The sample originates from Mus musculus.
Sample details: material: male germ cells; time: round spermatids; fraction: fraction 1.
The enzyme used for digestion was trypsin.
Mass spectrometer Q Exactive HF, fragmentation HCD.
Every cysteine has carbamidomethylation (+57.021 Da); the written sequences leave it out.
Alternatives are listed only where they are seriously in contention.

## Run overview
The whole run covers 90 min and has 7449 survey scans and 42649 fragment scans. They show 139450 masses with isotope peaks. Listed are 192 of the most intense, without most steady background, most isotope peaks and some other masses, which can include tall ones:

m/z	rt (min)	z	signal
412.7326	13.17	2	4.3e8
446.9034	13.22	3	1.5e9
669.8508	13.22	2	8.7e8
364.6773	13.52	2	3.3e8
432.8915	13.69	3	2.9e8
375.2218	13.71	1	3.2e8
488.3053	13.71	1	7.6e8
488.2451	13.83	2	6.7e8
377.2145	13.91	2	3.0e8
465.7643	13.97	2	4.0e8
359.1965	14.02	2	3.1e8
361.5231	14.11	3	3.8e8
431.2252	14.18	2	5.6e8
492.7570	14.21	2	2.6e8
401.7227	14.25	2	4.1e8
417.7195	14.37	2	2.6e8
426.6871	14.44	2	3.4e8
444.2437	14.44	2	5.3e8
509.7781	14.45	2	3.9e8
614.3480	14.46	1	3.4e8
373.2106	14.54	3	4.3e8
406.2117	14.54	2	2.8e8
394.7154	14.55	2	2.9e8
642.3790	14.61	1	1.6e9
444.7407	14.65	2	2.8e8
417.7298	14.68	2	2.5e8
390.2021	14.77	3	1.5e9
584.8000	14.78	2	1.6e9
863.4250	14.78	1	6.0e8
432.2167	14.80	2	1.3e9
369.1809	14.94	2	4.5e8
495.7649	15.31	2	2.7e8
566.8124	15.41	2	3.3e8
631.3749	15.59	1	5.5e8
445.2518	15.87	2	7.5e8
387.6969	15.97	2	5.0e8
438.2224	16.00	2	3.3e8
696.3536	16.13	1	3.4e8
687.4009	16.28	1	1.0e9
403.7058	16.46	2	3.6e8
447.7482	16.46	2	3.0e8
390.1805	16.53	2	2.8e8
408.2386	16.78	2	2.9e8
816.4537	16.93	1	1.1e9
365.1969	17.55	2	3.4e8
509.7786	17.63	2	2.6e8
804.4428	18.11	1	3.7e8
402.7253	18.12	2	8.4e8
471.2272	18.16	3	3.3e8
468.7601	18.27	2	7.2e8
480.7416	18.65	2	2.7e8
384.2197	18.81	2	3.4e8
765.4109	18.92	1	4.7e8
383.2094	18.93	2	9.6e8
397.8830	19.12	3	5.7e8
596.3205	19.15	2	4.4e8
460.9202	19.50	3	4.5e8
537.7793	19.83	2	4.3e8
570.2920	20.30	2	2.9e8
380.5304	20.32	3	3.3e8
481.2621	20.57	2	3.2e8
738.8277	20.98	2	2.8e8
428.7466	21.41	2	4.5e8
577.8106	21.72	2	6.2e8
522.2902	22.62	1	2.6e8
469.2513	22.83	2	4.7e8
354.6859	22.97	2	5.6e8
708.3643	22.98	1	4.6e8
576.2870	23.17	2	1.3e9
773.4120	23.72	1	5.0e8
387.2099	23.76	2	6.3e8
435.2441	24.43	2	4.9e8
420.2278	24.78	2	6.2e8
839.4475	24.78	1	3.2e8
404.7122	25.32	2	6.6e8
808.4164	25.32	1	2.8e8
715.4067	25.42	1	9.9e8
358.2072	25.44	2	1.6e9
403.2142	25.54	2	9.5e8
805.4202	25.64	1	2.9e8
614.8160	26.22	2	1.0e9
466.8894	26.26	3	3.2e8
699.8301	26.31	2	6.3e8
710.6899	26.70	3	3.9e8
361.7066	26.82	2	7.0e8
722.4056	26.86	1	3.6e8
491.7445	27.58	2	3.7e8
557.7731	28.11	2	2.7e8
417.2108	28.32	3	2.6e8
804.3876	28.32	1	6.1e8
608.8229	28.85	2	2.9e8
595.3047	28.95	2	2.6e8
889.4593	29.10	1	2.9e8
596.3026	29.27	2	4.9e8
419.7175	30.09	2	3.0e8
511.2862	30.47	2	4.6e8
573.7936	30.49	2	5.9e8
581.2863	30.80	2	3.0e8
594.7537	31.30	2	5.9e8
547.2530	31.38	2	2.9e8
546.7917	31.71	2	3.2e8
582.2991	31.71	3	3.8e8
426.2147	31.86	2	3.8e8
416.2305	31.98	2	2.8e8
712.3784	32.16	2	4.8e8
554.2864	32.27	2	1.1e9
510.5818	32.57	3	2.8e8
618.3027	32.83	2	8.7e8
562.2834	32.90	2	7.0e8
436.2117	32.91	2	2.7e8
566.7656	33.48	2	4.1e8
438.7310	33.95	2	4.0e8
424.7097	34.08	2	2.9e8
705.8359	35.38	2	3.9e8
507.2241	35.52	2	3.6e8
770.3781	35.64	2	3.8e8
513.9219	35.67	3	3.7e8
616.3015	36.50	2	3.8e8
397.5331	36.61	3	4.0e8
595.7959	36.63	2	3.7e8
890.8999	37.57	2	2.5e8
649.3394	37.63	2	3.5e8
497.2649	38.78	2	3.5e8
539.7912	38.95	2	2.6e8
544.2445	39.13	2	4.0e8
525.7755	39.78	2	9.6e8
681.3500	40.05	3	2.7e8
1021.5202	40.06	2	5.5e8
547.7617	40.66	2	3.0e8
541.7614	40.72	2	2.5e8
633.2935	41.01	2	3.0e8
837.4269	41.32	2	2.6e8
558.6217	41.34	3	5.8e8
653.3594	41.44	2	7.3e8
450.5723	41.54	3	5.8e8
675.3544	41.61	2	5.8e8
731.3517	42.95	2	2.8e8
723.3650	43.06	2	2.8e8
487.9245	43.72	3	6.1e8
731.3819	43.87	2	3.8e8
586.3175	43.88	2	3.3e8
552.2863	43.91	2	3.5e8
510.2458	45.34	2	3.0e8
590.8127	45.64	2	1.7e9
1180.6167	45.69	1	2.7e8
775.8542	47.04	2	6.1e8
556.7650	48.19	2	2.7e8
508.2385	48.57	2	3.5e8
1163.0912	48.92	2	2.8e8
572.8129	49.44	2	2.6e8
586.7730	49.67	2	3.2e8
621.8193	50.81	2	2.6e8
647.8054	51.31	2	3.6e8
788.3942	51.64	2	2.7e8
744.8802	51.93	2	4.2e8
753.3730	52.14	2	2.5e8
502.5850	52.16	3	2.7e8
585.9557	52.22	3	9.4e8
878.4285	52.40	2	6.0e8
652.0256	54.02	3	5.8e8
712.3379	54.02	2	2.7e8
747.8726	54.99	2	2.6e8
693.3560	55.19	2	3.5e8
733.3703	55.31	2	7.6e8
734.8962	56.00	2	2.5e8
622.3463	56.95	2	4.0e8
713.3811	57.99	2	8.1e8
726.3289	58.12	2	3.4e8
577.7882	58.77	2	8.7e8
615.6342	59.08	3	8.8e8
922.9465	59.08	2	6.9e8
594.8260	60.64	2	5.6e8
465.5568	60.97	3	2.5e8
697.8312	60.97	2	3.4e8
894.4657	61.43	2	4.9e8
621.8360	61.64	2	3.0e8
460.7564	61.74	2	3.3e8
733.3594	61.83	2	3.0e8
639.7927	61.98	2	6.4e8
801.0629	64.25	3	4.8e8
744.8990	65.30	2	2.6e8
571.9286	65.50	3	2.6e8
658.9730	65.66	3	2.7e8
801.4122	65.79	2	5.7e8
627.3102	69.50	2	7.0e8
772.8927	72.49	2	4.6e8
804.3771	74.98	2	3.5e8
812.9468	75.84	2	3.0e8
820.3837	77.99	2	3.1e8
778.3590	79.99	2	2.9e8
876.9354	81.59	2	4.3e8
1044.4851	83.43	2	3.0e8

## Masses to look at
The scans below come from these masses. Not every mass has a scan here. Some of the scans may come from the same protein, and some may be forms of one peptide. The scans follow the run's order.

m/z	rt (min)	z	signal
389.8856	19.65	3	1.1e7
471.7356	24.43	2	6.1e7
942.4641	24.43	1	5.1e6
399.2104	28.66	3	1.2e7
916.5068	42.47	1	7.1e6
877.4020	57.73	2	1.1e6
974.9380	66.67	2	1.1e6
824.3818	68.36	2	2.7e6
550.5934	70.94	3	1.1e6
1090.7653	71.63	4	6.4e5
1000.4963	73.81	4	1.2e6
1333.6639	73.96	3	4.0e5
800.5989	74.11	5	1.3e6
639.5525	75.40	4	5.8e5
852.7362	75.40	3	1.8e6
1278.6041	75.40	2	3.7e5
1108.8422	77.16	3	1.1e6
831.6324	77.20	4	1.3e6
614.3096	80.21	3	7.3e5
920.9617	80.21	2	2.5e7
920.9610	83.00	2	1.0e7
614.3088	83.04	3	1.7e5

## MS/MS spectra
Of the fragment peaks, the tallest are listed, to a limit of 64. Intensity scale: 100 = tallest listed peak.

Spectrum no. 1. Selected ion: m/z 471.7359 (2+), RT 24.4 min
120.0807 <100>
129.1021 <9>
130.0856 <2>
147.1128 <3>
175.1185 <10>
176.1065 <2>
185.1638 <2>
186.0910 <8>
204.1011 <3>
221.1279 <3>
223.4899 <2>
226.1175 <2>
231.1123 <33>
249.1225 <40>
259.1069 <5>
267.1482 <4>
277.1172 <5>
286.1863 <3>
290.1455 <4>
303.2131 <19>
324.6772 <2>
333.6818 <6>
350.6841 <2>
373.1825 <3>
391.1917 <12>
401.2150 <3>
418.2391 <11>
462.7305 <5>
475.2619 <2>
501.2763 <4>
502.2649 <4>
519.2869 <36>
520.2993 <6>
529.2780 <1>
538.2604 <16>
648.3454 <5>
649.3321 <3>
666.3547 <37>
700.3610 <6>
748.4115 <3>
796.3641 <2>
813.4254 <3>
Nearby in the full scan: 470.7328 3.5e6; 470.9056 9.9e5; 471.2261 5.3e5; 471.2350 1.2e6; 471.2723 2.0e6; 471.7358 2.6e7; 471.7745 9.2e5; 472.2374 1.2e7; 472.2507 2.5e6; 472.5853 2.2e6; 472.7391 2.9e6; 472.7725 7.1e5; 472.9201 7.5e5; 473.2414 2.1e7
Peak identities:
120.0807	immonium F
129.1021	y1-H2O
130.0856	y1-NH3
147.1128	y1
249.1225	a2
259.1069	b2-H2O
277.1172	b2
286.1863	y2-NH3
303.2131	y2
324.6772	y5-H2O²⁺
333.6818	y5²⁺
373.1825	internal TDR
401.2150	y3-NH3
418.2391	y3
462.7305	prec-H2O²⁺
501.2763	y4-H2O
502.2649	y4-NH3
519.2869	y4
648.3454	y5-H2O
649.3321	y5-NH3
666.3547	y5
796.3641	b6
813.4254	y6
Candidate peptides:
* EFFTDRK - 99%
From: Calmegin (Clgn, P52194)

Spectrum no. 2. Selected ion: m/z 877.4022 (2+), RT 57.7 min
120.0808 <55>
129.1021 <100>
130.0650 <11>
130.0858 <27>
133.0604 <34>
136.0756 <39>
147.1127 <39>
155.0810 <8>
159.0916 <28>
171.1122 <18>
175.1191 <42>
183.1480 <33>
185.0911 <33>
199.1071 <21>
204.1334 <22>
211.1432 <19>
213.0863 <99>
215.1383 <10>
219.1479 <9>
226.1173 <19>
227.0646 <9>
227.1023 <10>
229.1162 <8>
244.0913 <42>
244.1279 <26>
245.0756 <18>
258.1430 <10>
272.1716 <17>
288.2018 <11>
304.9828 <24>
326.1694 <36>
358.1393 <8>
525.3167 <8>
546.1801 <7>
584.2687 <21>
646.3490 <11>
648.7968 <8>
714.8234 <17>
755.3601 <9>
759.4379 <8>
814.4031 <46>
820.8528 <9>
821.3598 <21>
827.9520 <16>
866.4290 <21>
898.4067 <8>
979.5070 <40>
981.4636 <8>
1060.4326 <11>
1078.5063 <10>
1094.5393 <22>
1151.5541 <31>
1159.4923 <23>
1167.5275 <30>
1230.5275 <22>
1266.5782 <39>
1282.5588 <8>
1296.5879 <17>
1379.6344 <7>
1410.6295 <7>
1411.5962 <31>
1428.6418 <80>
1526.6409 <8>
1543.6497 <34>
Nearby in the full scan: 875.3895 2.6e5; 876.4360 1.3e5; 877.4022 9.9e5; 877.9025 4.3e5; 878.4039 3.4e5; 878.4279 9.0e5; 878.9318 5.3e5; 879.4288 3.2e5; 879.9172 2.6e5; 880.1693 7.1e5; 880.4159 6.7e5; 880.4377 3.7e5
Peak identities:
133.0604	y1
159.0916	immonium W
183.1480	a2
211.1432	b2
244.0913	y2-H2O
245.0756	y2-NH3
326.1694	b3
546.1801	y4-NH3
714.8234	y12²⁺
820.8528	y14²⁺
1060.4326	y8
1159.4923	y9
1230.5275	y10
1410.6295	y12-H2O
1411.5962	y12-NH3
1428.6418	y12
1526.6409	y13-NH3
1543.6497	y13
Candidate peptides:
* IPDPTAVRPEDWDEN - 98%
From: Calmegin (Clgn, P52194)

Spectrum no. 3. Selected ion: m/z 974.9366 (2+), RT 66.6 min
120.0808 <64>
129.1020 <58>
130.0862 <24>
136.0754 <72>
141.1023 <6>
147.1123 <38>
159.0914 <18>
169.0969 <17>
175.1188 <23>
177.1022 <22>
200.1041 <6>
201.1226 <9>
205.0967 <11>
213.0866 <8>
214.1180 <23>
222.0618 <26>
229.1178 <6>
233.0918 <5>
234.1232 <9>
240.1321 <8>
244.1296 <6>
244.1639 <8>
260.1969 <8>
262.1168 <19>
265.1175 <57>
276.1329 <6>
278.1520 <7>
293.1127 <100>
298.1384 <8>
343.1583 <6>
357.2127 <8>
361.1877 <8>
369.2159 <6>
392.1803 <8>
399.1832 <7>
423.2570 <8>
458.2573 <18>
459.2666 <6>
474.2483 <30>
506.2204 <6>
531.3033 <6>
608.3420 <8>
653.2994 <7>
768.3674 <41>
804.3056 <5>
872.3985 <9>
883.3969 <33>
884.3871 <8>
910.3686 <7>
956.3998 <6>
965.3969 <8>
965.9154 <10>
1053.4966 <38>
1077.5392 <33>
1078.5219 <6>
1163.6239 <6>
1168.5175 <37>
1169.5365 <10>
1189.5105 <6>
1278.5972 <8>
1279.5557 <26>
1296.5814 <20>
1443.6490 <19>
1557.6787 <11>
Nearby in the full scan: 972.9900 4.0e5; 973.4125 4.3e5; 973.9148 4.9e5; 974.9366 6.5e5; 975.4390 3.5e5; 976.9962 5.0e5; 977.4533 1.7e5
Peak identities:
120.0808	immonium F
129.1020	y1-H2O
130.0862	y1-NH3
136.0754	immonium Y
147.1123	y1
201.1226	internal EV-CO
214.1180	internal VN
229.1178	internal EV
234.1232	internal NF-CO
260.1969	y2
262.1168	internal NF
265.1175	a2
276.1329	internal FQ
293.1127	b2
343.1583	internal EVN
361.1877	internal VNF
392.1803	b3
423.2570	y3
506.2204	b4
608.3420	y6
653.2994	b5
768.3674	y7
883.3969	y8
884.3871	y16-H2O²⁺
1053.4966	y10
1168.5175	y11
1279.5557	y12-NH3
1296.5814	y12
1443.6490	y13
1557.6787	y14
Candidate peptides:
* YEVNFQDGIDCGGAYIK - 99%
From: Calmegin (Clgn, P52194)

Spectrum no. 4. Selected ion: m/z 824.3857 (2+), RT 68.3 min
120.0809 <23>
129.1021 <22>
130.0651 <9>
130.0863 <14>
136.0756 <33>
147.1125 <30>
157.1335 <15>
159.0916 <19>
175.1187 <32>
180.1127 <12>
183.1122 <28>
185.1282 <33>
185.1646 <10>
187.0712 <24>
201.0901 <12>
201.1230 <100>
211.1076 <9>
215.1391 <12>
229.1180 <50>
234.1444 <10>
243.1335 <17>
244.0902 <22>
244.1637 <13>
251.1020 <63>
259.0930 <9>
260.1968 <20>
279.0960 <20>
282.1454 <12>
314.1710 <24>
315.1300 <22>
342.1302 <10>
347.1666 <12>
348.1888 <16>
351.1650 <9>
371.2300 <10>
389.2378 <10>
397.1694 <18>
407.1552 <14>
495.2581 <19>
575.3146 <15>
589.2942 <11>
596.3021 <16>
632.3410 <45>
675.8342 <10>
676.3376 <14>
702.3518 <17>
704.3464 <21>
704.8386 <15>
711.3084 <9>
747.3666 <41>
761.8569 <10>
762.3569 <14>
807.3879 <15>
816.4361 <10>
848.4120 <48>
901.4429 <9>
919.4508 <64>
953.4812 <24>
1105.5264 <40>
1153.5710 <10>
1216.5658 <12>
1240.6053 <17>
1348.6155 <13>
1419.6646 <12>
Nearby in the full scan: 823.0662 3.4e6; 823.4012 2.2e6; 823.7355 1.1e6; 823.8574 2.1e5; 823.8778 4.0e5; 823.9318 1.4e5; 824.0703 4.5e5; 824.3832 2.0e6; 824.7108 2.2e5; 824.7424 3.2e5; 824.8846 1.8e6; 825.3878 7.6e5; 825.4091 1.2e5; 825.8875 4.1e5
Peak identities:
129.1021	y1-H2O
130.0863	y1-NH3
147.1125	y1
159.0916	immonium W
187.0712	internal AD
201.1230	a2
211.1076	b2-H2O
215.1391	internal EL-CO
229.1180	b2
243.1335	internal EL
244.0902	internal DQ
260.1968	y2
282.1454	b3-H2O
315.1300	internal ADQ
371.2300	y3-H2O
389.2378	y3
397.1694	b4-H2O
575.3146	y4
632.3410	y5
711.3084	b6-H2O
747.3666	y6
848.4120	y7
901.4429	y8-H2O
919.4508	y8
1105.5264	y9
1216.5658	y10-NH3
1348.6155	y11
1419.6646	y12
Candidate peptides:
* EVADQWATDGWELK - 99%
From: Calmegin (Clgn, P52194)

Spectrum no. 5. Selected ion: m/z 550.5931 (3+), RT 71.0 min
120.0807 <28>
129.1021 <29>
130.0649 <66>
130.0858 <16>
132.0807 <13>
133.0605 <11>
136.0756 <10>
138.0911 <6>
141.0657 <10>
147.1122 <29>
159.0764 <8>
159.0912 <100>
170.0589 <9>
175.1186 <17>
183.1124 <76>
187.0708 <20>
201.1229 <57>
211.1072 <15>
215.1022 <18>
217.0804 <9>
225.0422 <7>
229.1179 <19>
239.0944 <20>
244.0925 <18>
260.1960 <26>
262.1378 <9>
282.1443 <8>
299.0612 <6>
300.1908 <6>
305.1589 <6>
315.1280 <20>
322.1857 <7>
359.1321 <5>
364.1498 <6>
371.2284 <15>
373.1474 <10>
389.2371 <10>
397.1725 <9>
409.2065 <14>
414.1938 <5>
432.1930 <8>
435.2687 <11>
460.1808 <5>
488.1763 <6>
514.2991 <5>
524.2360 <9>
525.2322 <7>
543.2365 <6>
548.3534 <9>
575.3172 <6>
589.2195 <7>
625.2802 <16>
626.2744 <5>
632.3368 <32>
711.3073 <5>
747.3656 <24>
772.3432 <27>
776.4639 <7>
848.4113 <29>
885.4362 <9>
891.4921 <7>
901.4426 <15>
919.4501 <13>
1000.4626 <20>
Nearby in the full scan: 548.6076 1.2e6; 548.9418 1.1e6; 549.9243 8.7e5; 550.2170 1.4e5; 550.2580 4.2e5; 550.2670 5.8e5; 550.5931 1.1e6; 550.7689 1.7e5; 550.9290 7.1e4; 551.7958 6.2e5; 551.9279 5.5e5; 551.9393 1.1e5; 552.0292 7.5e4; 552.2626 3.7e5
Peak identities:
129.1021	y1-H2O
130.0858	y1-NH3
147.1122	y1
159.0764	internal AD-CO
159.0912	immonium W
187.0708	internal AD
201.1229	a2
211.1072	b2-H2O
217.0804	internal TD
229.1179	b2
244.0925	internal DQ
260.1960	y2
282.1443	b3-H2O
315.1280	internal ADQ
359.1321	internal DGW
371.2284	y3-H2O
373.1474	internal GWE
389.2371	y3
397.1725	b4-H2O
414.1938	internal VADQ
460.1808	internal TDGW
488.1763	internal DGWE
525.2322	b5-H2O
543.2365	b5
575.3172	y4
632.3368	y5
711.3073	b6-H2O
747.3656	y6
848.4113	y7
901.4426	y8-H2O
919.4501	y8
Candidate peptides:
* EVADQWATDGWELK as its M+2 isotope - 99%
From: Calmegin (Clgn, P52194)

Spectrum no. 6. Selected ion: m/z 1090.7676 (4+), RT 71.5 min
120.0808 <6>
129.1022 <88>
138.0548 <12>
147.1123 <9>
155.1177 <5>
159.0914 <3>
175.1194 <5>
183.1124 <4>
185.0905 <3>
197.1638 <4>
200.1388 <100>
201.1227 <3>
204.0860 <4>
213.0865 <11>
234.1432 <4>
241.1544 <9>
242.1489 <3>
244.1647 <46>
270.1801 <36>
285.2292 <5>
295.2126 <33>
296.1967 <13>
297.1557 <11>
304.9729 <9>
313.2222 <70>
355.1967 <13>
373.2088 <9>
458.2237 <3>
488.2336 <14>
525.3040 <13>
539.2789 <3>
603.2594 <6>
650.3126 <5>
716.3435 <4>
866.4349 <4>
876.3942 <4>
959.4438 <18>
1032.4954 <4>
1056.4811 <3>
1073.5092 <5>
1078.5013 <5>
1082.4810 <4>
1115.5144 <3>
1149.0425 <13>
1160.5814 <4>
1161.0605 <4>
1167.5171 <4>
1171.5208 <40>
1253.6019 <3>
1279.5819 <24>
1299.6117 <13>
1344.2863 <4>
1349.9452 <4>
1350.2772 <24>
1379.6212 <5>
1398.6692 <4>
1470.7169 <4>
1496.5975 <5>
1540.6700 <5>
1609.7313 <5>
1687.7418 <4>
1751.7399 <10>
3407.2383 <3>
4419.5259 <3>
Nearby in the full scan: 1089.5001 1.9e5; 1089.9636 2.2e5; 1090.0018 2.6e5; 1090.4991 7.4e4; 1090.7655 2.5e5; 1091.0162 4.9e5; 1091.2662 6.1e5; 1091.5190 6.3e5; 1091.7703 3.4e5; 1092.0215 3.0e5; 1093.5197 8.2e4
Peak identities:
129.1022	y1-H2O
147.1123	y1
159.0914	immonium W
183.1124	b2-NH3
185.0905	internal PD-CO
200.1388	b2
213.0865	internal PD
242.1489	internal QI
244.1647	y2
285.2292	a3
295.2126	b3-H2O
296.1967	b3-NH3
297.1557	internal PAQ
313.2222	b3
355.1967	y3-H2O
373.2088	y3
488.2336	y4
525.3040	b5
539.2789	internal PAQIE
603.2594	y5
650.3126	y11²⁺
716.3435	y6
959.4438	y8
1149.0425	y21²⁺
1171.5208	y10
1299.6117	y11
1349.9452	y36³⁺
Candidate peptides:
* AKIPDPTAVRPEDWDENEPAQIEDSSAVKPDGWLDDEPK - 90%
From: Calmegin (Clgn, P52194)

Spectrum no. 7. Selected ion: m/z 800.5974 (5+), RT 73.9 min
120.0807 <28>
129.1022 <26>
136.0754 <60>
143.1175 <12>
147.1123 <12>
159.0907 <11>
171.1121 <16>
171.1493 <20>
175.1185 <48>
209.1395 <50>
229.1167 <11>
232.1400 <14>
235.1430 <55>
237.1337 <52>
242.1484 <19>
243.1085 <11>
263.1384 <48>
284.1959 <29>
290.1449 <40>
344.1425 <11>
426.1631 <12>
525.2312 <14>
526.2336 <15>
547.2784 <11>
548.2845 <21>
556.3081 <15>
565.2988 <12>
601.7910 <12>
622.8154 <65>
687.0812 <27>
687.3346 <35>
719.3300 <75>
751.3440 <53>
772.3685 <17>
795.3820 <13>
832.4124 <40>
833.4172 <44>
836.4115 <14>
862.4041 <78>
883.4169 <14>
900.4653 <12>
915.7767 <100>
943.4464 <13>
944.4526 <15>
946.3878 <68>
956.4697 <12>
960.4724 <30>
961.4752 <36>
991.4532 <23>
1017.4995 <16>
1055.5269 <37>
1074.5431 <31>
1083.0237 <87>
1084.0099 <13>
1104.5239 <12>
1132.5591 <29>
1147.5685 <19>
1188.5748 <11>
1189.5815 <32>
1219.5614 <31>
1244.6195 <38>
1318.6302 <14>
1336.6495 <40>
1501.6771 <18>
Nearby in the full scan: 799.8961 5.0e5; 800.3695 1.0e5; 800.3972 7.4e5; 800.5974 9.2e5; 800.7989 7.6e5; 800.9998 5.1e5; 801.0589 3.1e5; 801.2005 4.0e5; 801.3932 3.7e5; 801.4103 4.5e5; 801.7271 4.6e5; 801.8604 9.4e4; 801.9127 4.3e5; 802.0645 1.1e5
Peak identities:
159.0907	immonium W
171.1493	a2
175.1185	y1
290.1449	y2
344.1425	internal LDD
556.3081	internal PSDKK
601.7910	y9²⁺
751.3440	y12²⁺
883.4169	y22³⁺
915.7767	y23³⁺
946.3878	y7
1055.5269	b10
1219.5614	y20²⁺
1501.6771	y12
Candidate peptides:
* VVNQGTLLDDVVPPINPPREIDDPSDKKPEEWDDR as its M+1 isotope - 80%
From: Calmegin (Clgn, P52194), if the peptide is right

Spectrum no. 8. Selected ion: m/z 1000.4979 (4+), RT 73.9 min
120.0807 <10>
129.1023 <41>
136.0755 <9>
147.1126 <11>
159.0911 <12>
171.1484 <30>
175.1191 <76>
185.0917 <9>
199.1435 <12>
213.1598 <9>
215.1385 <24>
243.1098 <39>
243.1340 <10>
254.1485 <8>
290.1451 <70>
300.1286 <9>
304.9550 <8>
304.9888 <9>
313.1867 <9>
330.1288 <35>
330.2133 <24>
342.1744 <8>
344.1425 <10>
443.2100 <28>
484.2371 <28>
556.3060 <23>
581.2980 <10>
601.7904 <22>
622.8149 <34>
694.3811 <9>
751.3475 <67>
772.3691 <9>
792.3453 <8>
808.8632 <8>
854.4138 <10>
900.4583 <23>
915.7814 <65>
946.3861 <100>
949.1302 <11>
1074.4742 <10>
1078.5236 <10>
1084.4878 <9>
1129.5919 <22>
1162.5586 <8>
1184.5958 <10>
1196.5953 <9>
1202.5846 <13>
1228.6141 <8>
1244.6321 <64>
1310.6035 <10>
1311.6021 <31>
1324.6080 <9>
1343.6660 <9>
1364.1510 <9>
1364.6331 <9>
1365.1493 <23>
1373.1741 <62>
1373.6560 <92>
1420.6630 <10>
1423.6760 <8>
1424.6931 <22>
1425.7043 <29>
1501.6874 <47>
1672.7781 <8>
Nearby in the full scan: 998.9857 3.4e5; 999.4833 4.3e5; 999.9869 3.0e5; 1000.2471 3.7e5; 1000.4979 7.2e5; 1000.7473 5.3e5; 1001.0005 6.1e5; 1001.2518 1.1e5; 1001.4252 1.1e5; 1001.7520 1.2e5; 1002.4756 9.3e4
Peak identities:
159.0911	immonium W
171.1484	a2
175.1191	y1
185.0917	internal PS
199.1435	b2
215.1385	internal TL
243.1098	internal NQ
243.1340	internal EI
290.1451	y2
300.1286	internal NQG
313.1867	b3
330.1288	internal DDV
342.1744	internal VNQ
344.1425	internal LDD
443.2100	internal LDDV
484.2371	internal KPEE
556.3060	internal PSDKK
581.2980	b6-H2O
601.7904	y9²⁺
694.3811	b7-H2O
751.3475	y12²⁺
808.8632	y13²⁺
915.7814	y23³⁺
946.3861	y7
1074.4742	y8
1162.5586	y19²⁺
1202.5846	y9
1324.6080	y22²⁺
1364.1510	y23-H2O²⁺
1364.6331	y23-NH3²⁺
1373.1741	y23²⁺
1501.6874	y12
Candidate peptides:
* VVNQGTLLDDVVPPINPPREIDDPSDKKPEEWDDR as its M+1 isotope - 90%
From: Calmegin (Clgn, P52194)

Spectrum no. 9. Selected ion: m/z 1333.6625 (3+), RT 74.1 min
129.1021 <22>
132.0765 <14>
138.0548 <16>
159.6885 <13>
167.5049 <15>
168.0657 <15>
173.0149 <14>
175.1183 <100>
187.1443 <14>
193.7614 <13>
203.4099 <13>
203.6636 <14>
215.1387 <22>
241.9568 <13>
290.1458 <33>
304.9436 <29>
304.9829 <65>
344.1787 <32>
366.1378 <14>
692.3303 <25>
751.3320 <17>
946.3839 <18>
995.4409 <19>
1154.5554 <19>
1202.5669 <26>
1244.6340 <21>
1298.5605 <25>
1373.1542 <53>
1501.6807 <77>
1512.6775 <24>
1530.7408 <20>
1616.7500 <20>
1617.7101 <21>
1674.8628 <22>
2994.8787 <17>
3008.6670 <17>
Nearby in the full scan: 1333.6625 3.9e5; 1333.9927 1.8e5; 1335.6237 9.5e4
Peak identities:
175.1183	y1
290.1458	y2
946.3839	y7
1202.5669	y9
1373.1542	y23²⁺
1501.6807	y12
Candidate peptides:
* VVNQGTLLDDVVPPINPPREIDDPSDKKPEEWDDR as its M+1 isotope - 60%
From: Calmegin (Clgn, P52194), if the peptide is right

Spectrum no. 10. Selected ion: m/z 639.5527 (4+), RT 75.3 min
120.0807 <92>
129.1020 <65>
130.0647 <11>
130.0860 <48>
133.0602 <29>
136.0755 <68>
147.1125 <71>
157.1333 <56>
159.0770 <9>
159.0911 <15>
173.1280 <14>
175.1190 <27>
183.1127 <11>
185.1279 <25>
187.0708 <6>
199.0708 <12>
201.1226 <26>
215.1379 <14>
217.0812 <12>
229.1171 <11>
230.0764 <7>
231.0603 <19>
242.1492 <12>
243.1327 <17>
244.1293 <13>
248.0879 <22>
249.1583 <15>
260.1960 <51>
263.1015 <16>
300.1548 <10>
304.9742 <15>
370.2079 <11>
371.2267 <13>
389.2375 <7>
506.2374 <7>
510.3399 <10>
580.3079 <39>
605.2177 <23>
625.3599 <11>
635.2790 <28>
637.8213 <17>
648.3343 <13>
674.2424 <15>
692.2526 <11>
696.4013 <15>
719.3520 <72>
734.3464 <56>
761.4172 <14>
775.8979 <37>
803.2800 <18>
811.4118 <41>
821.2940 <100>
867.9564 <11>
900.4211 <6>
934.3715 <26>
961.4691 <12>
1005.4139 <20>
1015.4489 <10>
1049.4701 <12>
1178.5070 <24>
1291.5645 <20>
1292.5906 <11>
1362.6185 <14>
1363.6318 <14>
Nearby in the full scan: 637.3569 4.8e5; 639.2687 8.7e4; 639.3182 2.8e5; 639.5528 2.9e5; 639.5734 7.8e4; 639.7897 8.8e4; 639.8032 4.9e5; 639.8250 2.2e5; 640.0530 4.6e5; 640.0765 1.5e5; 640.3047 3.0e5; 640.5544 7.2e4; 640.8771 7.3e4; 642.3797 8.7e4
Peak identities:
129.1020	y1-H2O
130.0860	y1-NH3
136.0755	immonium Y
147.1125	y1
157.1333	internal IA-CO
159.0911	immonium W
185.1279	internal IA
199.0708	internal SE-H2O
215.1379	internal EI-CO
217.0812	internal SE
231.0603	internal DD
243.1327	internal EI
244.1293	b2
260.1960	y2
371.2267	y3-H2O
389.2375	y3
580.3079	y9²⁺
605.2177	b5
637.8213	y10²⁺
674.2424	b6-H2O
692.2526	b6
719.3520	y11²⁺
775.8979	y12²⁺
803.2800	b7-H2O
811.4118	y13²⁺
821.2940	b7
867.9564	y14²⁺
934.3715	b8
1005.4139	b9
Candidate peptides:
* KDDMDSEIAIYDGRWEIEELK - 99%
From: Calmegin (Clgn, P52194)

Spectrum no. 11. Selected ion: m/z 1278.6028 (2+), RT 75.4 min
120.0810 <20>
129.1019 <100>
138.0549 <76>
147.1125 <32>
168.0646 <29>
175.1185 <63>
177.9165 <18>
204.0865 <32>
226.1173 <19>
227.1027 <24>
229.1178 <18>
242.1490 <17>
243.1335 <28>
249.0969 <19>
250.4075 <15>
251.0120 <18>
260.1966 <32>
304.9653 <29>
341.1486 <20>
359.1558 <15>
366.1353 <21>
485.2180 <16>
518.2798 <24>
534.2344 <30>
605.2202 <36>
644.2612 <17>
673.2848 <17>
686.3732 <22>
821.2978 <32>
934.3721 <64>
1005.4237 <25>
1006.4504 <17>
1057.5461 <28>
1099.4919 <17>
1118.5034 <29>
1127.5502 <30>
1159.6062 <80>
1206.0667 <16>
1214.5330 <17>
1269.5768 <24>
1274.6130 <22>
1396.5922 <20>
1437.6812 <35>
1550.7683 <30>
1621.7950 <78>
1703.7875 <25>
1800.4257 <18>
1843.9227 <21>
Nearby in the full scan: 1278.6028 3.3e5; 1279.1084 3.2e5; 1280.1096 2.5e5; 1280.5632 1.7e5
Peak identities:
129.1019	y1-H2O
147.1125	y1
226.1173	b2-H2O
227.1027	b2-NH3
243.1335	internal EI
260.1966	y2
341.1486	b3-H2O
359.1558	b3
518.2798	y4
605.2202	b5
821.2978	b7
934.3721	b8
1005.4237	b9
1118.5034	b10
1159.6062	y9
1269.5768	prec-NH3²⁺
1274.6130	y10
1396.5922	b12
1437.6812	y11
1550.7683	y12
1621.7950	y13
Candidate peptides:
* KDDMDSEIAIYDGRWEIEELK as its M+1 isotope - 99%
From: Calmegin (Clgn, P52194)

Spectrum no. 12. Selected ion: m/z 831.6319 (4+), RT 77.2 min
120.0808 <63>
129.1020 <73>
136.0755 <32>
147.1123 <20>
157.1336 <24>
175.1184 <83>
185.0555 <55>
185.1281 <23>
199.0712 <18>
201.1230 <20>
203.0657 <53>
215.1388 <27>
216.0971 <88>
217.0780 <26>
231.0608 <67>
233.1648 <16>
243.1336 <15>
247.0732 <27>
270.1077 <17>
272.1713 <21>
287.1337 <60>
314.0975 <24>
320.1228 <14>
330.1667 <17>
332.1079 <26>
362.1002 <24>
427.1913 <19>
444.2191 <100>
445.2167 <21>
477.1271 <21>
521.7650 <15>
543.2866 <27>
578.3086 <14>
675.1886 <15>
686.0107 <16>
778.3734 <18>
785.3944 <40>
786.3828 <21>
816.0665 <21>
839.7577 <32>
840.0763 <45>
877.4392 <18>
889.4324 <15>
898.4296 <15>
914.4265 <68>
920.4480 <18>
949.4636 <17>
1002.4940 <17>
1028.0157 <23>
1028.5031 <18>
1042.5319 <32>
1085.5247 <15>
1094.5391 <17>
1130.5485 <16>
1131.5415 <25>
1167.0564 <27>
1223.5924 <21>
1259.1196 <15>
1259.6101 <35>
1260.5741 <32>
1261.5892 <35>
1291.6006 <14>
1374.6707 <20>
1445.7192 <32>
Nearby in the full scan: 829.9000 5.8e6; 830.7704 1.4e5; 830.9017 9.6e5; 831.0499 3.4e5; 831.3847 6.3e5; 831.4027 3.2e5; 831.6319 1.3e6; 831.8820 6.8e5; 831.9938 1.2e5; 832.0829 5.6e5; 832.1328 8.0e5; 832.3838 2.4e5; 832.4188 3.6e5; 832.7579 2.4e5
Peak identities:
136.0755	immonium Y
157.1336	internal IA-CO
175.1184	y1
185.1281	internal IA
203.0657	a2
215.1388	internal EI-CO
231.0608	b2
243.1336	internal EI
247.0732	internal DM
270.1077	internal PGD
314.0975	internal DSE-H2O
330.1667	internal SEI
332.1079	internal DSE
362.1002	b3
427.1913	y4-NH3
444.2191	y4
477.1271	b4
521.7650	y9²⁺
543.2866	y5
578.3086	y10²⁺
675.1886	b6-H2O
778.3734	y19³⁺
785.3944	y7
816.0665	y20³⁺
839.7577	y21³⁺
877.4392	y22³⁺
914.4265	y8
920.4480	y23³⁺
949.4636	y24³⁺
1028.0157	y17²⁺
1042.5319	y9
1085.5247	y18²⁺
1167.0564	y19²⁺
1223.5924	y20²⁺
1259.1196	y21²⁺
1260.5741	b21-H2O²⁺
Candidate peptides:
* DDMDSEIAIYDGRWEIEELKENQVPGDR as its M+1 isotope - 99%
From: Calmegin (Clgn, P52194)

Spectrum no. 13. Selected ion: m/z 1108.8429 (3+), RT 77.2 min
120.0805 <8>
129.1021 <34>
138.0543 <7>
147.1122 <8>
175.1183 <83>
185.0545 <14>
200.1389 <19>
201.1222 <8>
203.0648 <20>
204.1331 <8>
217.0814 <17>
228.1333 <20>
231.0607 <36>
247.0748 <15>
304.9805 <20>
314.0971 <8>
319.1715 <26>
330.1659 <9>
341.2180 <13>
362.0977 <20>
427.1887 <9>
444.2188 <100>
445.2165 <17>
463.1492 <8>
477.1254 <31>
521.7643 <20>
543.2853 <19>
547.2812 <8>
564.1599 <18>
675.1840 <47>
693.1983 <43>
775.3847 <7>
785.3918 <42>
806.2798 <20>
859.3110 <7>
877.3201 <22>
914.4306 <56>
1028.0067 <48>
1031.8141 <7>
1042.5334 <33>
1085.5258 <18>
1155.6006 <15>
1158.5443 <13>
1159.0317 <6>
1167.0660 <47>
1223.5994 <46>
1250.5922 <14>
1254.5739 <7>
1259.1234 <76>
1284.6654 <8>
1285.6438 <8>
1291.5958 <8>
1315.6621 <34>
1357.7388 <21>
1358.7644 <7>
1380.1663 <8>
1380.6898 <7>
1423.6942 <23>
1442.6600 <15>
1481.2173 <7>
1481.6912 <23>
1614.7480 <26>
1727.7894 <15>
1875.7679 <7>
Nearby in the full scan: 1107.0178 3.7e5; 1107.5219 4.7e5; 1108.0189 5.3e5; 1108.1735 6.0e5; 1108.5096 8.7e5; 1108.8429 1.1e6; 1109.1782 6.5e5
Peak identities:
175.1183	y1
200.1389	internal QV-CO
203.0648	a2
217.0814	internal SE
228.1333	internal QV
231.0607	b2
247.0748	internal DM
330.1659	internal SEI
362.0977	b3
427.1887	y4-NH3
444.2188	y4
463.1492	internal MDSE
477.1254	b4
521.7643	y9²⁺
543.2853	y5
564.1599	b5
675.1840	b6-H2O
693.1983	b6
785.3918	y7
806.2798	b7
859.3110	b8-H2O
877.3201	b8
914.4306	y8
1028.0067	y17²⁺
1042.5334	y9
1085.5258	y18²⁺
1155.6006	y10
1158.5443	y19-NH3²⁺
1167.0660	y19²⁺
1223.5994	y20²⁺
1250.5922	y21-NH3²⁺
1259.1234	y21²⁺
1284.6654	y11
1315.6621	y22²⁺
1380.1663	y23²⁺
1423.6942	y24²⁺
1481.2173	y25²⁺
Candidate peptides:
* DDMDSEIAIYDGRWEIEELKENQVPGDR as its M+2 isotope - 99%
From: Calmegin (Clgn, P52194)

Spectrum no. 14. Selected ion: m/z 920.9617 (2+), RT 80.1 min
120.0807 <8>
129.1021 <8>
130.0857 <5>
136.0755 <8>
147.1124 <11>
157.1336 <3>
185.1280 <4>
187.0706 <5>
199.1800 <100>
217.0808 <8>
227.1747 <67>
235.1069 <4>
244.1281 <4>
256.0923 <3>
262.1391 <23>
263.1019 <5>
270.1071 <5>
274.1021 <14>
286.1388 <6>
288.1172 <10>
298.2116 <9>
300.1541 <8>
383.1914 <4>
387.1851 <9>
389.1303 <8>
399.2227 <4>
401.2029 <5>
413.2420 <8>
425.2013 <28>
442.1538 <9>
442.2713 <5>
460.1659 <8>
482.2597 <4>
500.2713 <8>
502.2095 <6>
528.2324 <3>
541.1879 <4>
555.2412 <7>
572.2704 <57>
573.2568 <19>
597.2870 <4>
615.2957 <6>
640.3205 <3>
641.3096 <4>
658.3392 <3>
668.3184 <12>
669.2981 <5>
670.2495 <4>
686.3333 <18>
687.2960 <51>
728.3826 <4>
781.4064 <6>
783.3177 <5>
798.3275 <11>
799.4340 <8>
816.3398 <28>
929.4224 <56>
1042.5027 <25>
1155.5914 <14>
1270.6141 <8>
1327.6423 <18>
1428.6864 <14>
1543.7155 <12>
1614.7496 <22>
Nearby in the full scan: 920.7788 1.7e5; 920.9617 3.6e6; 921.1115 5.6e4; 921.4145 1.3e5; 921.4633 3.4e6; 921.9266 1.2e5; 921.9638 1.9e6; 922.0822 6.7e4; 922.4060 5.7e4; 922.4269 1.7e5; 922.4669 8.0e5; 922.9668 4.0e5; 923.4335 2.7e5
Peak identities:
120.0807	immonium F
129.1021	y1-H2O
130.0857	y1-NH3
136.0755	immonium Y
147.1124	y1
157.1336	internal LA-CO
185.1280	internal LA
187.0706	internal AD
199.1800	a2
217.0808	internal DT
227.1747	b2
235.1069	internal N[Deamidated]F-CO
244.1281	y2-H2O
256.0923	internal DTG-H2O
262.1391	y2
263.1019	internal N[Deamidated]F
270.1071	internal ADT-H2O
274.1021	internal DTG
286.1388	internal GDL
288.1172	internal ADT
298.2116	b3
300.1541	internal LAD
387.1851	internal TGDL
389.1303	internal DTGD
399.2227	internal GDLI
401.2029	internal LADT
413.2420	b4
425.2013	y3
541.1879	internal N[Deamidated]FYD
555.2412	y4-NH3
572.2704	y4
658.3392	a7
668.3184	b7-H2O
686.3333	b7
687.2960	y5
781.4064	b8-H2O
798.3275	y6-H2O
816.3398	y6
929.4224	y7
1042.5027	y8
1155.5914	y9
1270.6141	y10
1327.6423	y11
1428.6864	y12
1543.7155	y13
1614.7496	y14
Candidate peptides:
* LLADTGDLILEN[Deamidated]FYDK - 98%
From: Calmegin (Clgn, P52194)

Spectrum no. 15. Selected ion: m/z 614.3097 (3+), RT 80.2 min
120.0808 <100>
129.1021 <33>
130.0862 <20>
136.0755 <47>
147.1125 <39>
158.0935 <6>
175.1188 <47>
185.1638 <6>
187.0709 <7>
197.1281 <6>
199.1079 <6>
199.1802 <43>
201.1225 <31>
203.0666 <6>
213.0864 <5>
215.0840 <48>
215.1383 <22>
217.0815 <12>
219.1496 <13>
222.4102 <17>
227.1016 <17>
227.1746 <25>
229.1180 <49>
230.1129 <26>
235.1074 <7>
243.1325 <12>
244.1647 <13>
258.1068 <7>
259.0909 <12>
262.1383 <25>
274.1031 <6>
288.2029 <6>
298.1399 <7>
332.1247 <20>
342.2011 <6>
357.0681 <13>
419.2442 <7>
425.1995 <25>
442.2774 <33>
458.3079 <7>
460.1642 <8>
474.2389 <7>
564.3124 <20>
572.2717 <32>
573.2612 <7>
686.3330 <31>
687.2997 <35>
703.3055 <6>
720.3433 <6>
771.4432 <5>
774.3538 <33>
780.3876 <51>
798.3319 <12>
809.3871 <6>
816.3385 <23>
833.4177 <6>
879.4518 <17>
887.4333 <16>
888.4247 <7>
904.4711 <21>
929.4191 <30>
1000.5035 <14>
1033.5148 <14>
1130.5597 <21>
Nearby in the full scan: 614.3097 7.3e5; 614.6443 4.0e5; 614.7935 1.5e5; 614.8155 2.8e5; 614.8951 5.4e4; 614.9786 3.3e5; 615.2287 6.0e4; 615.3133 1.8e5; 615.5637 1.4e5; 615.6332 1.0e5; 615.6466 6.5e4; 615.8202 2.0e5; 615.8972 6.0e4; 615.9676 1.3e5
Same neutral mass as scan 14, in a different charge state and at about the same time. Shared peaks include scan 14's b7, y1, y2, y3, y4, y5, y6 and y7.
Peak identities:
120.0808	immonium F
129.1021	y1-H2O
130.0862	y1-NH3
136.0755	immonium Y
147.1125	y1
199.1802	a2
227.1746	b2
262.1383	y2
274.1031	internal DTG
342.2011	internal DLI
425.1995	y3
572.2717	y4
686.3330	b7
687.2997	y5
798.3319	y6-H2O
816.3385	y6
929.4191	y7
Candidate peptides:
* LLADTGDLILEN[Deamidated]FYDK - 98%
From: Calmegin (Clgn, P52194)

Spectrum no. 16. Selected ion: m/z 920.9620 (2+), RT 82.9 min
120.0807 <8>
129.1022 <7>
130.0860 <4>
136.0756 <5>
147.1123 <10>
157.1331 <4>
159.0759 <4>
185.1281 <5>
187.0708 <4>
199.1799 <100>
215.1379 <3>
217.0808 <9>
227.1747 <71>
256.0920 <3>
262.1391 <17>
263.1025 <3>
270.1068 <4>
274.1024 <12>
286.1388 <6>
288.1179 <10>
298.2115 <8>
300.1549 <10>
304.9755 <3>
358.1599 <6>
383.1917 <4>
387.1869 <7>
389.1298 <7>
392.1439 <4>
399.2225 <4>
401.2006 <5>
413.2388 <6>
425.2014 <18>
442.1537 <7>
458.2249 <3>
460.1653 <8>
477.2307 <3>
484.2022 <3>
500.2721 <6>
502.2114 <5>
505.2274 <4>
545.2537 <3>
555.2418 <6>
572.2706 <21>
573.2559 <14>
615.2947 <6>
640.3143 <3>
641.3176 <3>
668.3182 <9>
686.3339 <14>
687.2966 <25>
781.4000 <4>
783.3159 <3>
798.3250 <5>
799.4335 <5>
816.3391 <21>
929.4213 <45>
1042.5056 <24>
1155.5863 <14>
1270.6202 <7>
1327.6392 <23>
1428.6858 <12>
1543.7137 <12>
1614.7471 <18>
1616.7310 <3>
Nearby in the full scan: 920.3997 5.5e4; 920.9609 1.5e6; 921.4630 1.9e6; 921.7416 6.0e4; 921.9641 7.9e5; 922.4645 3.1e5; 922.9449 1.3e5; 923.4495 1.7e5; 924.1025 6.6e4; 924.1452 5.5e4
Same precursor as scan 14, but 3 min later. The peaks in common include that scan's y7, y8, y9, y10, y11, y12, y13 and y14.
Peak identities:
120.0807	immonium F
129.1022	y1-H2O
130.0860	y1-NH3
136.0756	immonium Y
147.1123	y1
157.1331	internal LA-CO
159.0759	internal TG
185.1281	internal LA
187.0708	internal AD
199.1799	a2
217.0808	internal DT
227.1747	b2
256.0920	internal DTG-H2O
262.1391	y2
263.1025	internal N[Deamidated]F
270.1068	internal ADT-H2O
274.1024	internal DTG
286.1388	internal GDL
288.1179	internal ADT
298.2115	b3
300.1549	internal LAD
358.1599	internal LEN[Deamidated]
387.1869	internal TGDL
389.1298	internal DTGD
392.1439	internal EN[Deamidated]F
399.2225	internal GDLI
401.2006	internal LADT
413.2388	b4
425.2014	y3
505.2274	internal LEN[Deamidated]F
555.2418	y4-NH3
572.2706	y4
668.3182	b7-H2O
686.3339	b7
687.2966	y5
781.4000	b8-H2O
798.3250	y6-H2O
816.3391	y6
929.4213	y7
1042.5056	y8
1155.5863	y9
1270.6202	y10
1327.6392	y11
1428.6858	y12
1543.7137	y13
1614.7471	y14
Candidate peptides:
* LLADTGDLILEN[Deamidated]FYDK - 98%
From: Calmegin (Clgn, P52194)

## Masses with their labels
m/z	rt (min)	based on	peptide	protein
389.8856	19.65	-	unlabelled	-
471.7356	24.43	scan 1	EFFTDRK	Clgn
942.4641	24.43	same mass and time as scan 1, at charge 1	EFFTDRK	Clgn
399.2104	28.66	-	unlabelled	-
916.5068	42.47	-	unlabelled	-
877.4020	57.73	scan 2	IPDPTAVRPEDWDEN	Clgn
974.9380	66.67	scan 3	YEVNFQDGIDCGGAYIK	Clgn
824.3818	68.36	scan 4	EVADQWATDGWELK	Clgn
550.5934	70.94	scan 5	EVADQWATDGWELK as its M+2 isotope	Clgn
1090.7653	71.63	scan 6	AKIPDPTAVRPEDWDENEPAQIEDSSAVKPDGWLDDEPK	Clgn
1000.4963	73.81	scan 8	VVNQGTLLDDVVPPINPPREIDDPSDKKPEEWDDR as its M+1 isotope	Clgn
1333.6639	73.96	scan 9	VVNQGTLLDDVVPPINPPREIDDPSDKKPEEWDDR as its M+1 isotope (uncertain)	Clgn, if the peptide is right
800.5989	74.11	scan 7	VVNQGTLLDDVVPPINPPREIDDPSDKKPEEWDDR as its M+1 isotope (uncertain)	Clgn, if the peptide is right
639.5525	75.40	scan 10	KDDMDSEIAIYDGRWEIEELK	Clgn
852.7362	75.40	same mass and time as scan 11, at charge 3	KDDMDSEIAIYDGRWEIEELK as its M+1 isotope	Clgn
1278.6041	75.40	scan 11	KDDMDSEIAIYDGRWEIEELK as its M+1 isotope	Clgn
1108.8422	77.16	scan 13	DDMDSEIAIYDGRWEIEELKENQVPGDR as its M+2 isotope	Clgn
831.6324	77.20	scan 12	DDMDSEIAIYDGRWEIEELKENQVPGDR as its M+1 isotope	Clgn
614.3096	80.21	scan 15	LLADTGDLILEN[Deamidated]FYDK	Clgn
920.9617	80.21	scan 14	LLADTGDLILEN[Deamidated]FYDK	Clgn
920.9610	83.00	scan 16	LLADTGDLILEN[Deamidated]FYDK	Clgn
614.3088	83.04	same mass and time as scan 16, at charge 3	LLADTGDLILEN[Deamidated]FYDK	Clgn

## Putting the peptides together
- Scans 1, 2, 3, 4, 5, 6, 8, 10, 11, 12, 13, 14, 15 and 16: 9 peptides of Calmegin (Clgn, P52194). These scans cover residues 81-109, 141-173, 219-225, 247-320 and 434-447 of its 611 residues. Scans 7 and 9 may belong here too.